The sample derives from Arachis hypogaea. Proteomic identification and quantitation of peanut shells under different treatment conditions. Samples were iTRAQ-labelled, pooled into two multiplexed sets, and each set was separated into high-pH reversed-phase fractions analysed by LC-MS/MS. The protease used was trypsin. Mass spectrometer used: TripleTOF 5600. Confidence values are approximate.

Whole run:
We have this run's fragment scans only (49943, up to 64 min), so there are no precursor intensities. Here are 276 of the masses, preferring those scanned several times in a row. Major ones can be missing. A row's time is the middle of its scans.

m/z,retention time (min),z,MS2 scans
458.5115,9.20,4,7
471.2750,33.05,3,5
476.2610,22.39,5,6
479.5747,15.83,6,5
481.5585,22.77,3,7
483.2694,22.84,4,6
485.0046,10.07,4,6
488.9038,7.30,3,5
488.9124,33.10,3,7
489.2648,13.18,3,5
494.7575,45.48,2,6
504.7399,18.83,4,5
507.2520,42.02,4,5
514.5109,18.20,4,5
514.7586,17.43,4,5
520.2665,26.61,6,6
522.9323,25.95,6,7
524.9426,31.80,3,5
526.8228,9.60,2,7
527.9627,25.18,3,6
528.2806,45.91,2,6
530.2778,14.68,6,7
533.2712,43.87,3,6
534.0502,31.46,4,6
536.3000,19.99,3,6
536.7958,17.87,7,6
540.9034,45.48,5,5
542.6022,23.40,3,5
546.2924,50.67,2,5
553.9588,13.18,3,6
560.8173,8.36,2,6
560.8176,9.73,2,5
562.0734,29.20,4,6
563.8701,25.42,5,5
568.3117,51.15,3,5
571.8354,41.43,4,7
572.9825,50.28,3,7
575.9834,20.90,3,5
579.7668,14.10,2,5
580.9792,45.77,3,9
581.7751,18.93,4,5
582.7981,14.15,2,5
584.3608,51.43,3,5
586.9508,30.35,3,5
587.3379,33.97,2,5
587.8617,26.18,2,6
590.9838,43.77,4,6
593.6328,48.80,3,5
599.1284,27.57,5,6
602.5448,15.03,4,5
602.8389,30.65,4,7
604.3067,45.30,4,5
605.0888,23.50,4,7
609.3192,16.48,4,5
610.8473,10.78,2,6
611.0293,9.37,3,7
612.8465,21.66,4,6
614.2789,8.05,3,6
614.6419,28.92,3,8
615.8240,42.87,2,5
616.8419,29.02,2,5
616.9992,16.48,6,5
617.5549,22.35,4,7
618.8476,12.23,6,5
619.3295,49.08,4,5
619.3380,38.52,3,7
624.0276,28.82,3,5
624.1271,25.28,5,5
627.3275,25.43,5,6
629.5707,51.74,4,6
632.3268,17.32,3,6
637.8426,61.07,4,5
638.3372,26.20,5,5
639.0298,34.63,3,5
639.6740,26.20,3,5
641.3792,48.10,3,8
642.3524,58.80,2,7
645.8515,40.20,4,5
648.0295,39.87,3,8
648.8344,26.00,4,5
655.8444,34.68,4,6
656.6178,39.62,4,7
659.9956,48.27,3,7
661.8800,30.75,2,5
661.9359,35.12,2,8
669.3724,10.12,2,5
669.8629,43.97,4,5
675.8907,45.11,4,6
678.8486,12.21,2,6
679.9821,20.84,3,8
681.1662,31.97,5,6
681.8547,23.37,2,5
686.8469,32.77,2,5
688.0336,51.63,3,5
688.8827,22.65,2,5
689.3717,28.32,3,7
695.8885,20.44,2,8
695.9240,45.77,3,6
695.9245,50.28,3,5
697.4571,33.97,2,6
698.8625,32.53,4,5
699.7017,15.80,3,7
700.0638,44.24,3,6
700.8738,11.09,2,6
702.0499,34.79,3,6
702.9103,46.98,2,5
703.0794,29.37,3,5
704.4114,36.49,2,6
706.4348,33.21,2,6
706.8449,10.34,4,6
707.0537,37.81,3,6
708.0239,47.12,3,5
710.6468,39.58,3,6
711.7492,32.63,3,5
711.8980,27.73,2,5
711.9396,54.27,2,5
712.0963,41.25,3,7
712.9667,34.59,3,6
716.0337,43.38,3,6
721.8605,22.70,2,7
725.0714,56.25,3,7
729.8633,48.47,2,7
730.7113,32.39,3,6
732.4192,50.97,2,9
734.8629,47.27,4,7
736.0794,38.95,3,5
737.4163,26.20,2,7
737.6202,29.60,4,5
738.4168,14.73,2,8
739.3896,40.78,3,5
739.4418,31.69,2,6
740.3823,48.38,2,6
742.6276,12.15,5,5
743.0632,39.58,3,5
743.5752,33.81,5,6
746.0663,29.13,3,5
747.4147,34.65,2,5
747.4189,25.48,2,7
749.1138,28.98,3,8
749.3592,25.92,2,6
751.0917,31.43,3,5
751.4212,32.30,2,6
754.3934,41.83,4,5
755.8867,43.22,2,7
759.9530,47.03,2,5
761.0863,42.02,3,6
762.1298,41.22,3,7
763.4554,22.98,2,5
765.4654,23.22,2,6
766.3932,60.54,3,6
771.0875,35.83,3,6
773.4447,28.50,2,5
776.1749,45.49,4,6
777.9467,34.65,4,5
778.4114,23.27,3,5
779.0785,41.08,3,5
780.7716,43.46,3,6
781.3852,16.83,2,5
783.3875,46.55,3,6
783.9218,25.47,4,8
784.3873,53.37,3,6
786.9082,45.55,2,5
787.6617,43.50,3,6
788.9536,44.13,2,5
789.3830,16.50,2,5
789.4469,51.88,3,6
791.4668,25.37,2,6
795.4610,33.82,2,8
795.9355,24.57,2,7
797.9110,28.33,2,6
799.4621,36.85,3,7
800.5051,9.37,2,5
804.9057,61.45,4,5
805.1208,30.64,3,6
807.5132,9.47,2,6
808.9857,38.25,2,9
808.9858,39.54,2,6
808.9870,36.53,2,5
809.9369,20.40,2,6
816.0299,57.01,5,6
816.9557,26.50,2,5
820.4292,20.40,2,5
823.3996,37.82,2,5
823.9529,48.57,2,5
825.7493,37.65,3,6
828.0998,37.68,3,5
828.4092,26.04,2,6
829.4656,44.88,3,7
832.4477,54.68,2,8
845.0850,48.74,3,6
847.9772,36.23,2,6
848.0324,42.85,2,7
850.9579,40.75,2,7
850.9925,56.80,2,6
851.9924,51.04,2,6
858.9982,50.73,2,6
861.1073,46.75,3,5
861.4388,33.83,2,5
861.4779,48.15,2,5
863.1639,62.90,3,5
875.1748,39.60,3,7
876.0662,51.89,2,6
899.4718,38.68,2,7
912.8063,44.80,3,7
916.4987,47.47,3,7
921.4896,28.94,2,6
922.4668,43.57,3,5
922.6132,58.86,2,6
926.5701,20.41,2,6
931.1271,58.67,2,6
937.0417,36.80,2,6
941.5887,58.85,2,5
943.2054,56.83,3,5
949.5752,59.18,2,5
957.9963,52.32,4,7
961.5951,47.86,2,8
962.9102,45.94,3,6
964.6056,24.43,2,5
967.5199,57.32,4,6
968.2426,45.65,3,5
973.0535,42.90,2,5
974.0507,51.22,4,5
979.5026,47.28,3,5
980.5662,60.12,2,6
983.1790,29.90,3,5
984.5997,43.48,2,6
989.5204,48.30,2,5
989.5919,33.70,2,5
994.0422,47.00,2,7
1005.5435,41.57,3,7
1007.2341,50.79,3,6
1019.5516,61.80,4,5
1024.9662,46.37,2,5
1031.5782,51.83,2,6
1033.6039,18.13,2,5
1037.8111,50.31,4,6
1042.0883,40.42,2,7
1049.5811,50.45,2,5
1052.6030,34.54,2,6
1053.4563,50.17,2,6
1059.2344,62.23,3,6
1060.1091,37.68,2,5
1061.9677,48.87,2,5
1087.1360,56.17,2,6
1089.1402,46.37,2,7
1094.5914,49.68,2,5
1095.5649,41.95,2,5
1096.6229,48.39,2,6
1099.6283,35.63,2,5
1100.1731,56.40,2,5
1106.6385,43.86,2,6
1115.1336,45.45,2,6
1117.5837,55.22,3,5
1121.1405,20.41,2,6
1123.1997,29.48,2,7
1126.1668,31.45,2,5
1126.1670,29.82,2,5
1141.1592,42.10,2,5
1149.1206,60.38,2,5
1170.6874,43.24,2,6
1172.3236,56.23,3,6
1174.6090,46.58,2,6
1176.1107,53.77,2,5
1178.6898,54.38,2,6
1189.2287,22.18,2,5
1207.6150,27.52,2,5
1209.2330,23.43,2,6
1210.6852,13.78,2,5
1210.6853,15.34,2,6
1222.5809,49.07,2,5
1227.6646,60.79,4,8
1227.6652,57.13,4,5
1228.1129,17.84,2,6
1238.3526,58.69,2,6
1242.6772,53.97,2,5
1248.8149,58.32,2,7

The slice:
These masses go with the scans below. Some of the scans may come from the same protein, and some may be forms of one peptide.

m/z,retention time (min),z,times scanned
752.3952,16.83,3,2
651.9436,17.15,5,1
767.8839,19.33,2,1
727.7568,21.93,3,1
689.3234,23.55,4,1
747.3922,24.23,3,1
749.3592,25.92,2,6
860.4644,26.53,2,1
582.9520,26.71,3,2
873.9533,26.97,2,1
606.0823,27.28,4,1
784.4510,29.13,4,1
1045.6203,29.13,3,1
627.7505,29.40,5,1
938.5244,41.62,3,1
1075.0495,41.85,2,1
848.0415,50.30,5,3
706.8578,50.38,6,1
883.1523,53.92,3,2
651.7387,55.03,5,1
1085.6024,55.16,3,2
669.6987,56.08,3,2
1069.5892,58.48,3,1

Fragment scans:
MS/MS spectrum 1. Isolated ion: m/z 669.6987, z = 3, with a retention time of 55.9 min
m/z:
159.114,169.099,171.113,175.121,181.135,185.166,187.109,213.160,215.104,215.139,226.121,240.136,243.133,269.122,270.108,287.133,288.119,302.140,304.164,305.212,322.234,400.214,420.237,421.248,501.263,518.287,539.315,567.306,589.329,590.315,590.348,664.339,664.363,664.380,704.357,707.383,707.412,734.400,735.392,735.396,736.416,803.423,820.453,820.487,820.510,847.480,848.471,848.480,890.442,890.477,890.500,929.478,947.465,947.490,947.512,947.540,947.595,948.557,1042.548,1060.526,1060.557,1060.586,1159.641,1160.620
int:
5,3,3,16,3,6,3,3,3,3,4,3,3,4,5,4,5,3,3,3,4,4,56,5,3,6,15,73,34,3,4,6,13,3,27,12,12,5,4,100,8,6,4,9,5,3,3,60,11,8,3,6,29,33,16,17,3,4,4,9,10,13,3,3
Identified fragments: y1 = 175.121; y2 = 304.164; y4 = 518.287; y5 = 589.329; y6 = 704.357; y7 = 803.423; y8 = 890.442; y9 = 947.490; y10 = 1060.557; y11 = 1159.641; b1 = 420.237; b2 = 567.306; b3 = 664.363; b4 = 735.396; b5 = 848.480; b6 = 947.540; y2-NH3 = 287.133; y3-NH3 = 400.214; y4-NH3 = 501.263; y9-H2O = 929.478; y10-H2O = 1042.548; a2 = 539.315; a5 = 820.487; int. SV-CO = 159.114; int. IG = 171.113; int. IV-CO = 185.166; int. SV = 187.109; int. IV = 213.160; int. VD = 215.104; int. TL = 215.139; int. LE = 243.133; int. DAT-H2O = 270.108; int. DAT = 288.119; intact tag = 305.212
Assignment: (itraq8)-DFPAIVIGSVDATLER (confidence 99%)
From: Beta-adaptin-like protein (Ahy_A03g016193, A0A445E2J5)

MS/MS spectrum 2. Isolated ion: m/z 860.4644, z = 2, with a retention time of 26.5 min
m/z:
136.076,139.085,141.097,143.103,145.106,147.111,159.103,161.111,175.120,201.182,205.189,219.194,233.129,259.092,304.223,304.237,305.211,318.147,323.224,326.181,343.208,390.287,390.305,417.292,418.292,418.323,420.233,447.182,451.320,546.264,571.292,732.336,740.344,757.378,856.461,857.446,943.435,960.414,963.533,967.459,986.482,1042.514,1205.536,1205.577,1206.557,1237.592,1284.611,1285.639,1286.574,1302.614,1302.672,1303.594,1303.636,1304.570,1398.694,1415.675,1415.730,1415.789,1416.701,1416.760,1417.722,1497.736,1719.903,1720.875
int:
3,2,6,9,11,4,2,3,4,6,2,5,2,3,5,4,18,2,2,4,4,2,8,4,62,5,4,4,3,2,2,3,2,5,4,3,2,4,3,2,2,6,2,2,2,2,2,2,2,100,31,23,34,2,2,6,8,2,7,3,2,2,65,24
Identified fragments: y1 = 175.120; y3 = 343.208; y6 = 571.292; y7 = 757.378; y10 = 1042.514; y11 = 1205.577; y12 = 1302.614; b1 = 418.292; b6 = 963.533; y3-NH3 = 326.181; y7-NH3 = 740.344; y9-H2O = 967.459; y12-H2O = 1284.611; a1 = 390.305; precursor = 1719.903; int. PYG = 318.147; int. PYGEVW = 732.336; imm Y = 136.076; intact tag = 305.211
Assignment: (itraq8)-IPYGEVWGGNPAR (confidence 99%)
From: Uncharacterized protein (Ahy_Scaffold1g106726, A0A444WRN4)

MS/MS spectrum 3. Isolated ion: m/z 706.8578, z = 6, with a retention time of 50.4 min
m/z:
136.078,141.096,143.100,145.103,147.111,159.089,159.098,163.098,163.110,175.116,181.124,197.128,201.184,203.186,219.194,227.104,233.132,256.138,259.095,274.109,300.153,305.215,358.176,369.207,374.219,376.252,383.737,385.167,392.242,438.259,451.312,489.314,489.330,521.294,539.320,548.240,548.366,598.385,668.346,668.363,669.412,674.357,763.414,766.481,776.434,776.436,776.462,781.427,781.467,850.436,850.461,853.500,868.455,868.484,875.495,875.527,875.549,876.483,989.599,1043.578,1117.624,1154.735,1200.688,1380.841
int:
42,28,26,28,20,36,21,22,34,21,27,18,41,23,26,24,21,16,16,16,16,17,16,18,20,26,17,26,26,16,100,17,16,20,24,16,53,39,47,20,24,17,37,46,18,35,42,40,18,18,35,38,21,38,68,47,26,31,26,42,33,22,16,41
Identified fragments: y1 = 451.312; y2 = 548.366; y5 = 1154.735; y7 = 1380.841; y14^2 = 1043.578; b1 = 392.242; b2 = 539.320; b3 = 668.363; b4 = 781.427; b5 = 868.484; b2-H2O = 521.294; b4-H2O = 763.414; b5-H2O = 850.461; imm Y = 136.078; imm W = 159.089
Assignment: (itraq8)-SFELSWQFYGDNVGDTVLFGDSSPESSK(itraq8)PK(itraq8) (confidence 90%)
From: monodehydroascorbate reductase (NADH) (Ahy_A02g005596, A0A445E7N6)

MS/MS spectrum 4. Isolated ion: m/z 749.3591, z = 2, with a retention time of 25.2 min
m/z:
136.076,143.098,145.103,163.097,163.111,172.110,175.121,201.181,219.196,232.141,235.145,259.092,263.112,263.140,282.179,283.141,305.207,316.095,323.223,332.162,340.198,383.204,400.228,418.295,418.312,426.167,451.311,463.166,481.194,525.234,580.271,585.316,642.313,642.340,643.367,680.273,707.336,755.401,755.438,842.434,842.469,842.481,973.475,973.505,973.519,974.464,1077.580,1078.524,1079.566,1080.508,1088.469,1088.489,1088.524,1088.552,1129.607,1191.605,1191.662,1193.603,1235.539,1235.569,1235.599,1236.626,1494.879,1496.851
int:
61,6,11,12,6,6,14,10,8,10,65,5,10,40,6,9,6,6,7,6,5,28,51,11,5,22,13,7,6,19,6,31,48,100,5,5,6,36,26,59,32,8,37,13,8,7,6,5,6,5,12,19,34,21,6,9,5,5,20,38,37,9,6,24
Identified fragments: y1 = 175.121; y2 = 232.141; y4 = 400.228; y6 = 585.316; y7 = 642.340; y8 = 755.401; y9 = 842.434; y10 = 973.475; y11 = 1088.524; y12 = 1235.569; b2 = 263.140; b4 = 525.234; y4-NH3 = 383.204; a2 = 235.145; int. GQP = 283.141; int. MSI = 332.162; int. YFD = 426.167; imm Y = 136.076
Assignment: VYFDMSIGGQPAGR (confidence 99%)
From: Peptidyl-prolyl cis-trans isomerase (CYC, G9HPX8)

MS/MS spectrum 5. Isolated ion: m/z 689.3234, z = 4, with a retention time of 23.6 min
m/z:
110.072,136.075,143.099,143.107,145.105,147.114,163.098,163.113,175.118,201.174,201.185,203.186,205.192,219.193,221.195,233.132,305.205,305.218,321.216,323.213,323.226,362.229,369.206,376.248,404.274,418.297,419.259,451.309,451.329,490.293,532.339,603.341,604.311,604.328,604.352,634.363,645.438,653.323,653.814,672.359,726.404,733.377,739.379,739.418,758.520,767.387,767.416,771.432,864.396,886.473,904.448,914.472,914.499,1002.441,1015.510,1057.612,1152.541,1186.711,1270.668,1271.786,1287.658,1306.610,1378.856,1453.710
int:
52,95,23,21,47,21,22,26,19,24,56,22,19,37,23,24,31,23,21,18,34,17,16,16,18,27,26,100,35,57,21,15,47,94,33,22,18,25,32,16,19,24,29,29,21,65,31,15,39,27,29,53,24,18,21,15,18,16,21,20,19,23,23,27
Identified fragments: y4 = 726.404; y7 = 1152.541; y9 = 1306.610; y9^2 = 653.814; y10 = 1453.710; y12^2 = 864.396; b1 = 362.229; b2 = 490.293; b3 = 604.328; b4 = 767.387; b5 = 914.472; a5 = 886.473; imm H = 110.072; imm Y = 136.075
Assignment: (itraq8)-GQNYFIC(cam)NFPGHC(cam)ESGMK(itraq8) (confidence 99%)
From: Basic blue protein (Ahy_B03g062341, A0A444ZTX7)

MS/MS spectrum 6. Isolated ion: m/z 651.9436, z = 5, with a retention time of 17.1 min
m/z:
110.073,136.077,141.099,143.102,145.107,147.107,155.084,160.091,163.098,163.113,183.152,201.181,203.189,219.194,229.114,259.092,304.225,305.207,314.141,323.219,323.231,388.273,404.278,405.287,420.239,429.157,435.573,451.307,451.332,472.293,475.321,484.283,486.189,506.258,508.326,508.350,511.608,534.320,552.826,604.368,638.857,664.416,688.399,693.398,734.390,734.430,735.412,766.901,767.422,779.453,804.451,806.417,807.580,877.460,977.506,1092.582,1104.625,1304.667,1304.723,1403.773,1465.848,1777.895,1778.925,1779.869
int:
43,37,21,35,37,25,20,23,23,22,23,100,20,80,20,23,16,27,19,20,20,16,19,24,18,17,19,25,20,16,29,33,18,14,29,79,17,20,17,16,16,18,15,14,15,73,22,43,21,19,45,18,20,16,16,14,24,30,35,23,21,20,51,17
Identified fragments: y5 = 779.453; y8 = 1092.582; b1 = 420.239; b3^2 = 484.283; b4 = 1104.625; b4^2 = 552.826; b6 = 1304.723; b6^3 = 435.573; b7 = 1403.773; b8^2 = 766.901; b8^3 = 511.608; y6-NH3 = 877.460; y7-H2O = 977.506; b10-H2O = 1778.925; b10-NH3 = 1779.869; imm H = 110.073; imm Y = 136.077
Assignment: (itraq8)-DK(itraq8)DHAEVEYTVGPIPTDDGVGK(itraq8) as its M+1 isotope (confidence 60%)
From: Alpha-mannosidase (Ahy_A01g003960, A0A445EUB7), if the peptide is right

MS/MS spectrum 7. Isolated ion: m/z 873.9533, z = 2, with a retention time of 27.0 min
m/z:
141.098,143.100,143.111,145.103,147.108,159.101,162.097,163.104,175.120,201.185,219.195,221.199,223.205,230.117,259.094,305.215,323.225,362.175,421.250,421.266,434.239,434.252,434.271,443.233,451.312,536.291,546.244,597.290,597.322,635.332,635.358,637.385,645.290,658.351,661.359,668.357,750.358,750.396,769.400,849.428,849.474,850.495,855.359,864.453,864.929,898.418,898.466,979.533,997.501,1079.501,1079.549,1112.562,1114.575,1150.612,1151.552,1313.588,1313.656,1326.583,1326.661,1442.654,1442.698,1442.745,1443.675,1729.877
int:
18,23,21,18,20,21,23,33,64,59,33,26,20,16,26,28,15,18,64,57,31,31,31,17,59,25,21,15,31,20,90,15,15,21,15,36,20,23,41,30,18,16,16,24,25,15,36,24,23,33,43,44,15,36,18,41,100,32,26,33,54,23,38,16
Identified fragments: y1 = 175.120; y3 = 421.250; y4 = 536.291; y5 = 635.358; y6 = 750.396; y9 = 1079.549; y11 = 1313.656; b1 = 434.252; b2 = 597.322; b3 = 668.357; b4 = 769.400; b5 = 898.466; b6 = 997.501; b7 = 1112.562; b9 = 1326.661; precursor-H2O^2 = 864.929; int. VDF = 362.175; intact tag = 305.215
Assignment: (itraq8)-EYATEVDVDFVR (confidence 99%)
From: Beta-adaptin-like protein (Ahy_A03g016193, A0A445E2J5)

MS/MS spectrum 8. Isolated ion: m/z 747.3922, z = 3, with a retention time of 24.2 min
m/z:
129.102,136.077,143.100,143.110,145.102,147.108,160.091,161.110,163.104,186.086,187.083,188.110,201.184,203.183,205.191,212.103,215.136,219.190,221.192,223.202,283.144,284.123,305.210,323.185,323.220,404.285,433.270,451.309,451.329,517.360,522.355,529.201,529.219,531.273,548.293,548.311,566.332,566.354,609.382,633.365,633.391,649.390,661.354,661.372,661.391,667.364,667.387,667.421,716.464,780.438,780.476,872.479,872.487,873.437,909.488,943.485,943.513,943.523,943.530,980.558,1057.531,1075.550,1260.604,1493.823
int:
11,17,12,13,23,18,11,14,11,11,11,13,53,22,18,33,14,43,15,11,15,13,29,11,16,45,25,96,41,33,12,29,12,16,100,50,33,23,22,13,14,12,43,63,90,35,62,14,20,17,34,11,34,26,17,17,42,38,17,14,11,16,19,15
Identified fragments: y2 = 566.354; y3 = 667.387; y4 = 780.476; y6 = 980.558; b1 = 433.270; b2 = 548.293; b3 = 661.391; b5 = 872.479; b6 = 943.513; b9 = 1260.604; y3-H2O = 649.390; b2-NH3 = 531.273; b7-NH3 = 1057.531; a3 = 633.391; intact tag = 305.210
Assignment: (itraq8)-QDLPNAMN(deam)AAEITDK(itraq8) (confidence 65%) / (itraq8)-QDLPNAMNAAEITDK(itraq8) as its M+1 isotope (confidence 25%)
From: ADP-ribosylation factor (Ahy_B09g096084, A0A444XI55)

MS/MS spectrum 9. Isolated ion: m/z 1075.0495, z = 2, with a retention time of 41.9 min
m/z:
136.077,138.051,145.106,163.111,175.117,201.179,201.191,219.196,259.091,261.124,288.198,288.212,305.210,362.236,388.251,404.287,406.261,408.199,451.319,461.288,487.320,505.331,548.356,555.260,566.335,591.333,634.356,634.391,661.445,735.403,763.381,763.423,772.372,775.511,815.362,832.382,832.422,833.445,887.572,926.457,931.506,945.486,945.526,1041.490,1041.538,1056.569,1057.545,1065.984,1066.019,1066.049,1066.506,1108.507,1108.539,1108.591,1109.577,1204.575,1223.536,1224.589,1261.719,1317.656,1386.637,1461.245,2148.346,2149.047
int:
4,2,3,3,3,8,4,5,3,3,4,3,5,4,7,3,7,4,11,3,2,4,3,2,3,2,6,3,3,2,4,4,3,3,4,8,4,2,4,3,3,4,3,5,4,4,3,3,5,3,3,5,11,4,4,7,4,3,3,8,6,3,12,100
Identified fragments: y1 = 175.117; y7 = 945.486; y8 = 1108.539; y10 = 1386.637; b1 = 406.261; b2 = 505.331; b4 = 763.423; b6 = 1041.490; b7 = 1204.575; b8 = 1317.656; y4-NH3 = 555.260; y6-NH3 = 815.362; b2-H2O = 487.320; precursor-H2O^2 = 1066.019; precursor-NH3^2 = 1066.506; precursor = 2149.047; imm Y = 136.077
Assignment: (itraq8)-TVEEYDYLPYFYSR (confidence 99%)
From: monodehydroascorbate reductase (NADH) (Ahy_A02g005596, A0A445E7N6)

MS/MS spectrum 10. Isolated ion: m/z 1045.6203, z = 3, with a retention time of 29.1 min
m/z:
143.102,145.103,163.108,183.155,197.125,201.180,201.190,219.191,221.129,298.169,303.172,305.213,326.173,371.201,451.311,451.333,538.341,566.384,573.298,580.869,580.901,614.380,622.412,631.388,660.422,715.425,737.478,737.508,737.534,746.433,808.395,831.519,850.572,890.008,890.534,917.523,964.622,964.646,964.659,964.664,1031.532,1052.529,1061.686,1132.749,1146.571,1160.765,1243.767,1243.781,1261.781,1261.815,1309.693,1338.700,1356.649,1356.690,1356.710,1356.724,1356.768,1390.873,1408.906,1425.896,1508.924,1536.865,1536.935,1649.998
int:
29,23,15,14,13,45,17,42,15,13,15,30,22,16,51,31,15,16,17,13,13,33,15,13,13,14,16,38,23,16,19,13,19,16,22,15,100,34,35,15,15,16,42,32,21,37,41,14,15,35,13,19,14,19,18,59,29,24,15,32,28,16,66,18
Identified fragments: y1 = 451.311; y2 = 614.380; y3 = 715.425; y5 = 917.523; y9 = 1356.724; b1 = 737.508; b3 = 964.646; b4 = 1061.686; b5 = 1160.765; b6 = 1261.815; b8 = 1536.935; b9 = 1649.998; y9-H2O = 1338.700; b6-H2O = 1243.781; b6-H2O^2 = 622.412; b7-H2O = 1390.873; int. PVTFQ = 573.298; intact tag = 305.213
Assignment: (itraq8)-K(itraq8)INPVTFQLEPIDNTTTYK(itraq8) (confidence 99%)
From: Patatin (Ahy_Scaffold1g107416, A0A444WVN5)

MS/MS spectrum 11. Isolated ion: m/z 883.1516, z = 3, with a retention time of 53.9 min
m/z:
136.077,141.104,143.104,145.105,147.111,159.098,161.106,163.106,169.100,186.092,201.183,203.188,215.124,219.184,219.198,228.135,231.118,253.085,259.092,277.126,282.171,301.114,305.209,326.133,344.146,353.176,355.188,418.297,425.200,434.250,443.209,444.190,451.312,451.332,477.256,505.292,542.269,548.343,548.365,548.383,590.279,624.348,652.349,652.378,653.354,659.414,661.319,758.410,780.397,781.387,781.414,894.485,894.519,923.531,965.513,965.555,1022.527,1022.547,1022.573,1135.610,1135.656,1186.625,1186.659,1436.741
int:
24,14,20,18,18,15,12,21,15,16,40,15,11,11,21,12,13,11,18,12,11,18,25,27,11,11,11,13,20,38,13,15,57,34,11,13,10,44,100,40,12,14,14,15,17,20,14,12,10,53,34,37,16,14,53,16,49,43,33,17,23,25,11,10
Identified fragments: y1 = 451.312; y2 = 548.365; b1 = 434.250; b2 = 505.292; b3 = 652.349; b4 = 781.414; b5 = 894.485; b6 = 965.513; b7 = 1022.547; b8 = 1135.610; y3-NH3 = 659.414; a3 = 624.348; intact tag = 305.209
Assignment: (itraq8)-EAFELAGINADFFELQPK(itraq8) (confidence 99%)
From: Phenylalanine ammonia-lyase (Ahy_B06g082356, A0A444YN95)

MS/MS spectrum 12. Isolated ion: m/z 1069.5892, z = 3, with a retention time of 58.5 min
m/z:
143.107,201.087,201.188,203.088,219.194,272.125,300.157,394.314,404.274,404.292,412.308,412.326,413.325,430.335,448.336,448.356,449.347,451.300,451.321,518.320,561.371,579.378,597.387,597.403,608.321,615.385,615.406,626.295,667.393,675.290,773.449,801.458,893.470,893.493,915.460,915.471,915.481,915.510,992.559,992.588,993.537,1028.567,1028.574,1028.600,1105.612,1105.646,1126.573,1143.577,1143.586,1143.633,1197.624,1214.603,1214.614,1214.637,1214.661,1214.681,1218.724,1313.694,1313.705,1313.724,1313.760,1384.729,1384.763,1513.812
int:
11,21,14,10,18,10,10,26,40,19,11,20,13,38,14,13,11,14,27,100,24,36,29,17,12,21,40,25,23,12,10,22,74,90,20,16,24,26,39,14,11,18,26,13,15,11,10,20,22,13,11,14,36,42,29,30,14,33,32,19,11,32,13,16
Identified fragments: y1 = 451.321; y3 = 667.393; y5 = 893.493; y6 = 992.559; y7 = 1105.646; y8 = 1218.724; b1 = 404.274; b2 = 518.320; b3 = 615.385; b4 = 801.458; b5 = 915.510; b6 = 1028.574; b8 = 1214.637; b9 = 1313.724; b10 = 1384.763; b11 = 1513.812; b7-NH3 = 1126.573; b8-NH3 = 1197.624; int. AEA = 272.125; int. IDA = 300.157; int. PWNID = 626.295
Assignment: (itraq8)-VNPWNIDAVAEAMDSALIVPESEK(itraq8) (confidence 99%)
From: alpha,alpha-trehalose-phosphate synthase (UDP-forming) (DS421_19g672170, A0A6B9VFY2)

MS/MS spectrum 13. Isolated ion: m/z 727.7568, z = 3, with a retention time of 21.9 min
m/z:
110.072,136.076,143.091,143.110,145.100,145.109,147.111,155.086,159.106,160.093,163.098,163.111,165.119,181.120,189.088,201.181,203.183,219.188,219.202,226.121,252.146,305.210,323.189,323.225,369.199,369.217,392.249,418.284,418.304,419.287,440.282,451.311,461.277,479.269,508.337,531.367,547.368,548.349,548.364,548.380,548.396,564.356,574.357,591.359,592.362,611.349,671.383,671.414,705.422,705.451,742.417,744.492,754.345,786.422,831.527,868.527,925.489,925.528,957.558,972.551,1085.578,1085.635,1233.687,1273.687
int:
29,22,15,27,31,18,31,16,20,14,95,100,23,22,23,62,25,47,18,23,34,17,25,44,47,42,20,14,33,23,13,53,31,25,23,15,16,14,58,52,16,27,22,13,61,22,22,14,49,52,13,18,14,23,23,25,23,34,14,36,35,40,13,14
Identified fragments: y1 = 451.311; y2 = 548.364; y4 = 744.492; y5 = 831.527; b1 = 392.249; b2 = 479.269; b3 = 592.362; b4 = 705.451; b6 = 925.528; b3-H2O = 574.357; b9-H2O = 1233.687; a3 = 564.356; imm Y = 136.076; intact tag = 305.210
Assignment: (itraq8)-SSIIYGPQTVSPVPK(itraq8) (confidence 99%)
From: RmlD-like substrate binding domain-containing protein (Ahy_A02g009404, A0A445EGW3)

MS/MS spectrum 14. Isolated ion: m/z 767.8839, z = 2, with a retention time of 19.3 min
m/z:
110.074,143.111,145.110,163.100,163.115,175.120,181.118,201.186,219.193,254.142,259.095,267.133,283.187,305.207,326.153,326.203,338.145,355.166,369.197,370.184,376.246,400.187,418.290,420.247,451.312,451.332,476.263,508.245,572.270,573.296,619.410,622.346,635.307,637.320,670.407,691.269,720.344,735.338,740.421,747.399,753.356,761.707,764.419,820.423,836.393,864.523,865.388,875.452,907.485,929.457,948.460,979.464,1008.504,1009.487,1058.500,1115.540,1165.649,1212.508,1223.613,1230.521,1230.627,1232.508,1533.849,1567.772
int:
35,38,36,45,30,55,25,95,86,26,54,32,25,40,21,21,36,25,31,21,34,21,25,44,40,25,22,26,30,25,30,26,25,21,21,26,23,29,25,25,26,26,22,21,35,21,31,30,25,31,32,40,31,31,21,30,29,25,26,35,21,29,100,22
Identified fragments: y1 = 175.120; y7 = 929.457; y8 = 1058.500; y9 = 1115.540; b1 = 420.247; b6 = 979.464; b8 = 1223.613; imm H = 110.074
Assignment: (itraq8)-DGEMELMLHR (confidence 90%)
From: Alpha-mannosidase (Ahy_A01g003960, A0A445EUB7)

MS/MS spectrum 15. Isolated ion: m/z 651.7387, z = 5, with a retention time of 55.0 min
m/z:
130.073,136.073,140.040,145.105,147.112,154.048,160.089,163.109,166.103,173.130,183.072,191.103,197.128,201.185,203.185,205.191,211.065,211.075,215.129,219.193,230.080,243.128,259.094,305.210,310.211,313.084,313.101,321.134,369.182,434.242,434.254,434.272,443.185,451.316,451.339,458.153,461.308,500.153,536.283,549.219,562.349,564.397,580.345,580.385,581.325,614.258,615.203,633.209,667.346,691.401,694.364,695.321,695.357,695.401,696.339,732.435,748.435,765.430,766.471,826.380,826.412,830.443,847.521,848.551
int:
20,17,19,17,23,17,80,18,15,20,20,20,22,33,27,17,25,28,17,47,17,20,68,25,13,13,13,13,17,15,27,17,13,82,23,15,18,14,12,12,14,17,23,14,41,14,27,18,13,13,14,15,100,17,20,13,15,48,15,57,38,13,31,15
Identified fragments: y1 = 451.316; y4 = 765.430; b1 = 434.254; b2 = 581.325; b3 = 695.357; b4 = 826.412; y2-H2O = 562.349; y3-NH3 = 691.401; int. PVL = 310.211; intact tag = 305.210
Assignment: (itraq8)-EFNMIDGGAAAGNPVLVSLSELGQEK(itraq8) (confidence 60%)
From: Patatin (Ahy_Scaffold1g107416, A0A444WVN5), if the peptide is right

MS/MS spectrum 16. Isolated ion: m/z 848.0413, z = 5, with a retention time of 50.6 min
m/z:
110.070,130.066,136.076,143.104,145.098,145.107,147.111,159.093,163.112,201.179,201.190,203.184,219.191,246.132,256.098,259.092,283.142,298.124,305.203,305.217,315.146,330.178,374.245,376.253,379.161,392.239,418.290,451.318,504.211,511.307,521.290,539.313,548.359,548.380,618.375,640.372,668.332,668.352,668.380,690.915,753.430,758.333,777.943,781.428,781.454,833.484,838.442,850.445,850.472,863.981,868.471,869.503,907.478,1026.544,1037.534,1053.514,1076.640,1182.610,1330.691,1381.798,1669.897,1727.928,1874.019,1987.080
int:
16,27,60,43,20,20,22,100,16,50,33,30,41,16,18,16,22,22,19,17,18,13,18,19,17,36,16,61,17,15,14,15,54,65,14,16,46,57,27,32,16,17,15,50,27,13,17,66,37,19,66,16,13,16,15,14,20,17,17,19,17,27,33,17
Same neutral mass as scan 3, at another charge and at about the same time. Shared peaks include scan 3's b1, b2, b3, b4, b5 and y1.
Identified fragments: y1 = 451.318; y2 = 548.380; y7^2 = 690.915; y9^2 = 777.943; y10 = 1669.897; y11^2 = 863.981; y12 = 1874.019; y13 = 1987.080; b1 = 392.239; b2 = 539.313; b3 = 668.352; b4 = 781.428; b5 = 868.471; b7 = 1182.610; b5-H2O = 850.472; a3 = 640.372; int. WQ = 315.146; imm Y = 136.076; imm W = 159.093
Assignment: (itraq8)-SFELSWQFYGDNVGDTVLFGDSSPESSK(itraq8)PK(itraq8) (confidence 90%)
From: monodehydroascorbate reductase (NADH) (Ahy_A02g005596, A0A445E7N6)

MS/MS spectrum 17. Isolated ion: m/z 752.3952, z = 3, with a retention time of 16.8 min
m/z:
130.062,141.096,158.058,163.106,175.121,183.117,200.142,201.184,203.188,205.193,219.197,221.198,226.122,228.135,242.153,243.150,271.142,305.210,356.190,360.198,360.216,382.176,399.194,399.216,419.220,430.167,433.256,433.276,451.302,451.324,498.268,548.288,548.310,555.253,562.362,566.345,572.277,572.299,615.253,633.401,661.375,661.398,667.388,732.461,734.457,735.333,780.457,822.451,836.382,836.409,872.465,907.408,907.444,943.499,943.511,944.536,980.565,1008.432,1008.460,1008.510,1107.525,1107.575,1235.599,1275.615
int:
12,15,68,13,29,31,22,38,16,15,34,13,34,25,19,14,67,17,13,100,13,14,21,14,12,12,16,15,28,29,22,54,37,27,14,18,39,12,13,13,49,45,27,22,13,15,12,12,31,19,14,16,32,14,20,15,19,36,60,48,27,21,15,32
Identified fragments: y1 = 451.324; y2 = 566.345; y3 = 667.388; y4 = 780.457; y6 = 980.565; b1 = 433.276; b2 = 548.288; b3 = 661.375; b5 = 872.465; b6 = 943.511; b9 = 1275.615; intact tag = 305.210
Assignment: (itraq8)-QDLPNAM(ox)NAAEITDK(itraq8) (confidence 99%)
From: ADP-ribosylation factor (Ahy_B09g096084, A0A444XI55)

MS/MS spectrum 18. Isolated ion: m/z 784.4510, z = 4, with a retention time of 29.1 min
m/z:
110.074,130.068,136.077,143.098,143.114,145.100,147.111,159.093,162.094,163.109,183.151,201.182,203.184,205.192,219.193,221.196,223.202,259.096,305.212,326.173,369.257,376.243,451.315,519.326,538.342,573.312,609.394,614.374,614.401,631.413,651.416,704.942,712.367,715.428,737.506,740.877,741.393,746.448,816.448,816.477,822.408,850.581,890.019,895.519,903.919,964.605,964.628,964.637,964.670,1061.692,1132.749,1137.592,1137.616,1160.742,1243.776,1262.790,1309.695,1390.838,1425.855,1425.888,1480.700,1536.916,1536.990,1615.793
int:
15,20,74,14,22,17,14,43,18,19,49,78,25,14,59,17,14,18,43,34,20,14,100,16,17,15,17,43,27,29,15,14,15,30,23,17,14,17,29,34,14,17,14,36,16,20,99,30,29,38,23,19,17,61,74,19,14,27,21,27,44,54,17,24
Same neutral mass as scan 10, at another charge and at about the same time. Shared peaks include that scan's b1, b3, b4, b5, b8, y1, y2 and y3.
Identified fragments: y1 = 451.315; y2 = 614.374; y3 = 715.428; y4 = 816.477; b1 = 737.506; b1^2 = 369.257; b2 = 850.581; b3 = 964.637; b4 = 1061.692; b5 = 1160.742; b6^2 = 631.413; b7^2 = 704.942; b8 = 1536.916; b10^2 = 890.019; b6-H2O = 1243.776; b7-H2O = 1390.838; imm Y = 136.077; intact tag = 305.212
Assignment: (itraq8)-K(itraq8)INPVTFQLEPIDNTTTYK(itraq8) (confidence 99%)
From: Patatin (Ahy_Scaffold1g107416, A0A444WVN5)

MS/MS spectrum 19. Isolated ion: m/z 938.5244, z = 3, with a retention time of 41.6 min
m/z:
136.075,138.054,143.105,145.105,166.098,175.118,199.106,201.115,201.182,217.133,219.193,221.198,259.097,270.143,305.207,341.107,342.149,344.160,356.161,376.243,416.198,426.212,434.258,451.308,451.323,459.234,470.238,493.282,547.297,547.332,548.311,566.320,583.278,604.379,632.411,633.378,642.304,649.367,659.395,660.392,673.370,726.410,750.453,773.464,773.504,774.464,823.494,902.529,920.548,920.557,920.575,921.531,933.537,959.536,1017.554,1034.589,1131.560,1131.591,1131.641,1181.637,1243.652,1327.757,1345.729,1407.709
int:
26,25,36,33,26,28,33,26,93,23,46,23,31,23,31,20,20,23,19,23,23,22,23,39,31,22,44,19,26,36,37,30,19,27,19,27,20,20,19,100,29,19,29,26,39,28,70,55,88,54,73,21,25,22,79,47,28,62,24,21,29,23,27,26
Identified fragments: y1 = 451.323; y4 = 823.494; y5 = 920.548; y6 = 1034.589; b1 = 376.243; b4 = 660.392; b6 = 902.529; b7 = 1017.554; b8 = 1131.591; b10 = 1345.729; int. PPFQ = 470.238
Assignment: (itraq8)-AGNLIEDNITVSTFNPPFQK(itraq8) (confidence 99%)
From: Protein SIEVE ELEMENT OCCLUSION B (Ahy_A02g005455, A0A445E770)

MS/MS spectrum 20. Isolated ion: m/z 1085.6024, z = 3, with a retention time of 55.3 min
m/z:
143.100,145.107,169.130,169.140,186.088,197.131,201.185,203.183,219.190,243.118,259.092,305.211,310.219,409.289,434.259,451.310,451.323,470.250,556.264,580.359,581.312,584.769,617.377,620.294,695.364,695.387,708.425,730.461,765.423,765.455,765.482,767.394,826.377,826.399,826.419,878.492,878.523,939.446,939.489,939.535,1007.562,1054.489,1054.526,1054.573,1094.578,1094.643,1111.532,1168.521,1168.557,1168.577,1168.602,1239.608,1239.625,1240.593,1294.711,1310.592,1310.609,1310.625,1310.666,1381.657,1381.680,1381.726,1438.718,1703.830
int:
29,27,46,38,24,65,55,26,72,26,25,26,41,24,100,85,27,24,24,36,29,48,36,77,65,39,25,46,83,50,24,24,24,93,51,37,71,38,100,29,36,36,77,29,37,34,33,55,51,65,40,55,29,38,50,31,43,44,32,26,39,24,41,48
Identified fragments: y1 = 451.323; y2 = 580.359; y3 = 708.425; y4 = 765.455; y5 = 878.523; y6 = 1007.562; y7 = 1094.578; y9 = 1294.711; b1 = 434.259; b3 = 695.364; b4 = 826.399; b5 = 939.489; b6 = 1054.526; b7 = 1111.532; b8 = 1168.557; b9 = 1239.608; b10 = 1310.625; b11 = 1381.680; b12 = 1438.718; int. GGA = 186.088; intact tag = 305.211
Assignment: (itraq8)-EFNMIDGGAAAGNPVLVSLSELGQEK(itraq8) (confidence 99%)
From: Patatin (Ahy_Scaffold1g107416, A0A444WVN5)

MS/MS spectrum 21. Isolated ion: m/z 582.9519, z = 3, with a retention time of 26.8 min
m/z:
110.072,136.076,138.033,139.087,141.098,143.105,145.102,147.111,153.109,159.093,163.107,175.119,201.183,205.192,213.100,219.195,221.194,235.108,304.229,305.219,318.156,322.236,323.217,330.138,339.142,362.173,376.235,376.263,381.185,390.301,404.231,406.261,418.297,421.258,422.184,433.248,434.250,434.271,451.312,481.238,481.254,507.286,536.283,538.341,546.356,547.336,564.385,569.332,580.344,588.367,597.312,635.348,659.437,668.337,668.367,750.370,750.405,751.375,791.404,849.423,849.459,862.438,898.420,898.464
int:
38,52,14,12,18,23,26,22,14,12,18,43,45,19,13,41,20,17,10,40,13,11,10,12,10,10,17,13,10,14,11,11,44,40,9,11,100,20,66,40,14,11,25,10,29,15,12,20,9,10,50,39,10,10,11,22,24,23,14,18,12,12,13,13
Same neutral mass as scan 7, in a different charge state and at about the same time. The peaks in common include that scan's b1, b2, b3, b5, y1, y3, y4 and y5.
Identified fragments: y1 = 175.119; y3 = 421.258; y4 = 536.283; y5 = 635.348; y6 = 750.370; y7 = 849.459; b1 = 434.250; b2 = 597.312; b3 = 668.367; b5 = 898.464; y3-NH3 = 404.231; y8-NH3^2 = 481.238; a1 = 406.261; a2 = 569.332; int. VDF = 362.173; imm Y = 136.076
Assignment: (itraq8)-EYATEVDVDFVR (confidence 99%)
From: Beta-adaptin-like protein (Ahy_A03g016193, A0A445E2J5)

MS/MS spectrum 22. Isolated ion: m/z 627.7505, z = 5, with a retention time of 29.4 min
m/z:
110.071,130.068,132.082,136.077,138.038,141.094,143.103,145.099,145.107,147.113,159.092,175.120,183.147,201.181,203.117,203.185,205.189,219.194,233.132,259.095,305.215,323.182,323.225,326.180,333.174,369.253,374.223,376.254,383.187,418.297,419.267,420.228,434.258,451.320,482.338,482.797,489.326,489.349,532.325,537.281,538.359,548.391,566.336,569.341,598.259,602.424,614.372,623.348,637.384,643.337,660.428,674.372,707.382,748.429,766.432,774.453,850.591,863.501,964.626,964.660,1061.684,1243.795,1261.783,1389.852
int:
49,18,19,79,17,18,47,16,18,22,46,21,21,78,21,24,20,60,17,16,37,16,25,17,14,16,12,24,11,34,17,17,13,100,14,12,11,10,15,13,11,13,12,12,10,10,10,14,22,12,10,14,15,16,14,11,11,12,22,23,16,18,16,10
Same neutral mass as scan 18, at another charge and at about the same time. Shared peaks include scan 18's b1^2, b2, b3, b4, y1 and y2.
Identified fragments: y1 = 451.320; y2 = 614.372; b1^2 = 369.253; b2 = 850.591; b3 = 964.626; b4 = 1061.684; b6 = 1261.783; b6-H2O = 1243.795; imm Y = 136.077
Assignment: (itraq8)-K(itraq8)INPVTFQLEPIDNTTTYK(itraq8) (confidence 90%)
From: Patatin (Ahy_Scaffold1g107416, A0A444WVN5)

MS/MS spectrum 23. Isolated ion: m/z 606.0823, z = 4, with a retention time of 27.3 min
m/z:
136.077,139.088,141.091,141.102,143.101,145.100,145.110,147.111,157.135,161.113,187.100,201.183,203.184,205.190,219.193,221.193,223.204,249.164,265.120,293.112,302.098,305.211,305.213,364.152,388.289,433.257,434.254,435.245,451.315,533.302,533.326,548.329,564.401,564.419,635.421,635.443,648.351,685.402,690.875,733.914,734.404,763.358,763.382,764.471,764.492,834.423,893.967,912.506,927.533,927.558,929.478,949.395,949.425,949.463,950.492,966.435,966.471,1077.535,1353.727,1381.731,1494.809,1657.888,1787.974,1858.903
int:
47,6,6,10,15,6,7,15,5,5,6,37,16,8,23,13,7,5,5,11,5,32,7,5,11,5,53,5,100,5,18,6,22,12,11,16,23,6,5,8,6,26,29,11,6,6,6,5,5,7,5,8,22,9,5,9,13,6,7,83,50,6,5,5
Identified fragments: y1 = 451.315; y2 = 564.401; y3 = 635.443; y4 = 764.492; y5 = 927.533; b1 = 434.254; b2 = 533.326; b3 = 648.351; b4 = 763.382; b5 = 834.423; b6 = 949.425; b7 = 1381.731; b8 = 1494.809; b9 = 1657.888; b10^2 = 893.967; b11^2 = 929.478; int. YE-CO = 265.120; int. YE = 293.112; int. DDA = 302.098; int. YEA = 364.152; imm Y = 136.077; intact tag = 305.213
Assignment: (itraq8)-EVDDADK(itraq8)LYEAIK(itraq8) (confidence 99%)
From: monodehydroascorbate reductase (NADH) (Ahy_A02g005596, A0A445E7N6)

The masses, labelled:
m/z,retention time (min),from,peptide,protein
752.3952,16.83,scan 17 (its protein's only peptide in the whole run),(itraq8)-QDLPNAM(ox)NAAEITDK(itraq8),ADP-ribosylation factor (A0A444XI55) (rests on one peptide)
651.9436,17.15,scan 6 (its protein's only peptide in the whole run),(itraq8)-DK(itraq8)DHAEVEYTVGPIPTDDGVGK(itraq8) as its M+1 isotope (uncertain),"Alpha-mannosidase (A0A445EUB7), if the peptide is right (rests on one peptide)"
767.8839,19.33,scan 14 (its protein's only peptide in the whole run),(itraq8)-DGEMELMLHR,Alpha-mannosidase (A0A445EUB7) (rests on one peptide)
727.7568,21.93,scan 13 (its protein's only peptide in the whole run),(itraq8)-SSIIYGPQTVSPVPK(itraq8),RmlD-like substrate binding domain-containing protein (A0A445EGW3) (rests on one peptide)
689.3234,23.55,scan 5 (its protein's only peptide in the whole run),(itraq8)-GQNYFIC(cam)NFPGHC(cam)ESGMK(itraq8),Basic blue protein (A0A444ZTX7) (rests on one peptide)
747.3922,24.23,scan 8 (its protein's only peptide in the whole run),(itraq8)-QDLPNAMN(deam)AAEITDK(itraq8) (uncertain),ADP-ribosylation factor (A0A444XI55) (rests on one peptide)
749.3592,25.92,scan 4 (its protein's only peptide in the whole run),VYFDMSIGGQPAGR,CYC (rests on one peptide)
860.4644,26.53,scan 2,(itraq8)-IPYGEVWGGNPAR,Uncharacterized protein (A0A444WRN4)
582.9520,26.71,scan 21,(itraq8)-EYATEVDVDFVR,Beta-adaptin-like protein (A0A445E2J5)
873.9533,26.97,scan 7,(itraq8)-EYATEVDVDFVR,Beta-adaptin-like protein (A0A445E2J5)
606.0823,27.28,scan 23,(itraq8)-EVDDADK(itraq8)LYEAIK(itraq8),monodehydroascorbate reductase (NADH) (A0A445E7N6)
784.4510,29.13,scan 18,(itraq8)-K(itraq8)INPVTFQLEPIDNTTTYK(itraq8),Patatin (A0A444WVN5)
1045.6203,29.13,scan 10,(itraq8)-K(itraq8)INPVTFQLEPIDNTTTYK(itraq8),Patatin (A0A444WVN5)
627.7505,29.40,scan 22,(itraq8)-K(itraq8)INPVTFQLEPIDNTTTYK(itraq8),Patatin (A0A444WVN5)
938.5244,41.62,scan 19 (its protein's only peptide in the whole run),(itraq8)-AGNLIEDNITVSTFNPPFQK(itraq8),Protein SIEVE ELEMENT OCCLUSION B (A0A445E770) (rests on one peptide)
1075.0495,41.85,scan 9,(itraq8)-TVEEYDYLPYFYSR,monodehydroascorbate reductase (NADH) (A0A445E7N6)
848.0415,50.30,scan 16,(itraq8)-SFELSWQFYGDNVGDTVLFGDSSPESSK(itraq8)PK(itraq8),monodehydroascorbate reductase (NADH) (A0A445E7N6)
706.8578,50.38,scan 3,(itraq8)-SFELSWQFYGDNVGDTVLFGDSSPESSK(itraq8)PK(itraq8),monodehydroascorbate reductase (NADH) (A0A445E7N6)
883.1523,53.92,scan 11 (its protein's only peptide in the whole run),(itraq8)-EAFELAGINADFFELQPK(itraq8),Phenylalanine ammonia-lyase (A0A444YN95) (rests on one peptide)
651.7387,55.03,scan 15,(itraq8)-EFNMIDGGAAAGNPVLVSLSELGQEK(itraq8) (uncertain),"Patatin (A0A444WVN5), if the peptide is right"
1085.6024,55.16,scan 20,(itraq8)-EFNMIDGGAAAGNPVLVSLSELGQEK(itraq8),Patatin (A0A444WVN5)
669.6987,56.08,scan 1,(itraq8)-DFPAIVIGSVDATLER,Beta-adaptin-like protein (A0A445E2J5)
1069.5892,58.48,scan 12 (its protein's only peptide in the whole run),(itraq8)-VNPWNIDAVAEAMDSALIVPESEK(itraq8),"alpha,alpha-trehalose-phosphate synthase (UDP-forming) (A0A6B9VFY2) (rests on one peptide)"

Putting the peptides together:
- Scans 1, 7 and 21: 2 peptides of Beta-adaptin-like protein (Ahy_A03g016193, A0A445E2J5). These scans cover residues 361-372 and 807-822 of its 892 residues.
- Scans 3, 9, 16 and 23: 3 peptides of monodehydroascorbate reductase (NADH) (Ahy_A02g005596, A0A445E7N6). These scans cover residues 146-158 and 336-379 of its 433 residues.
- Scans 10, 18, 20 and 22: 2 peptides of Patatin (Ahy_Scaffold1g107416, A0A444WVN5). These scans cover residues 203-228 and 362-380 of its 406 residues. Scan 15 may belong here too.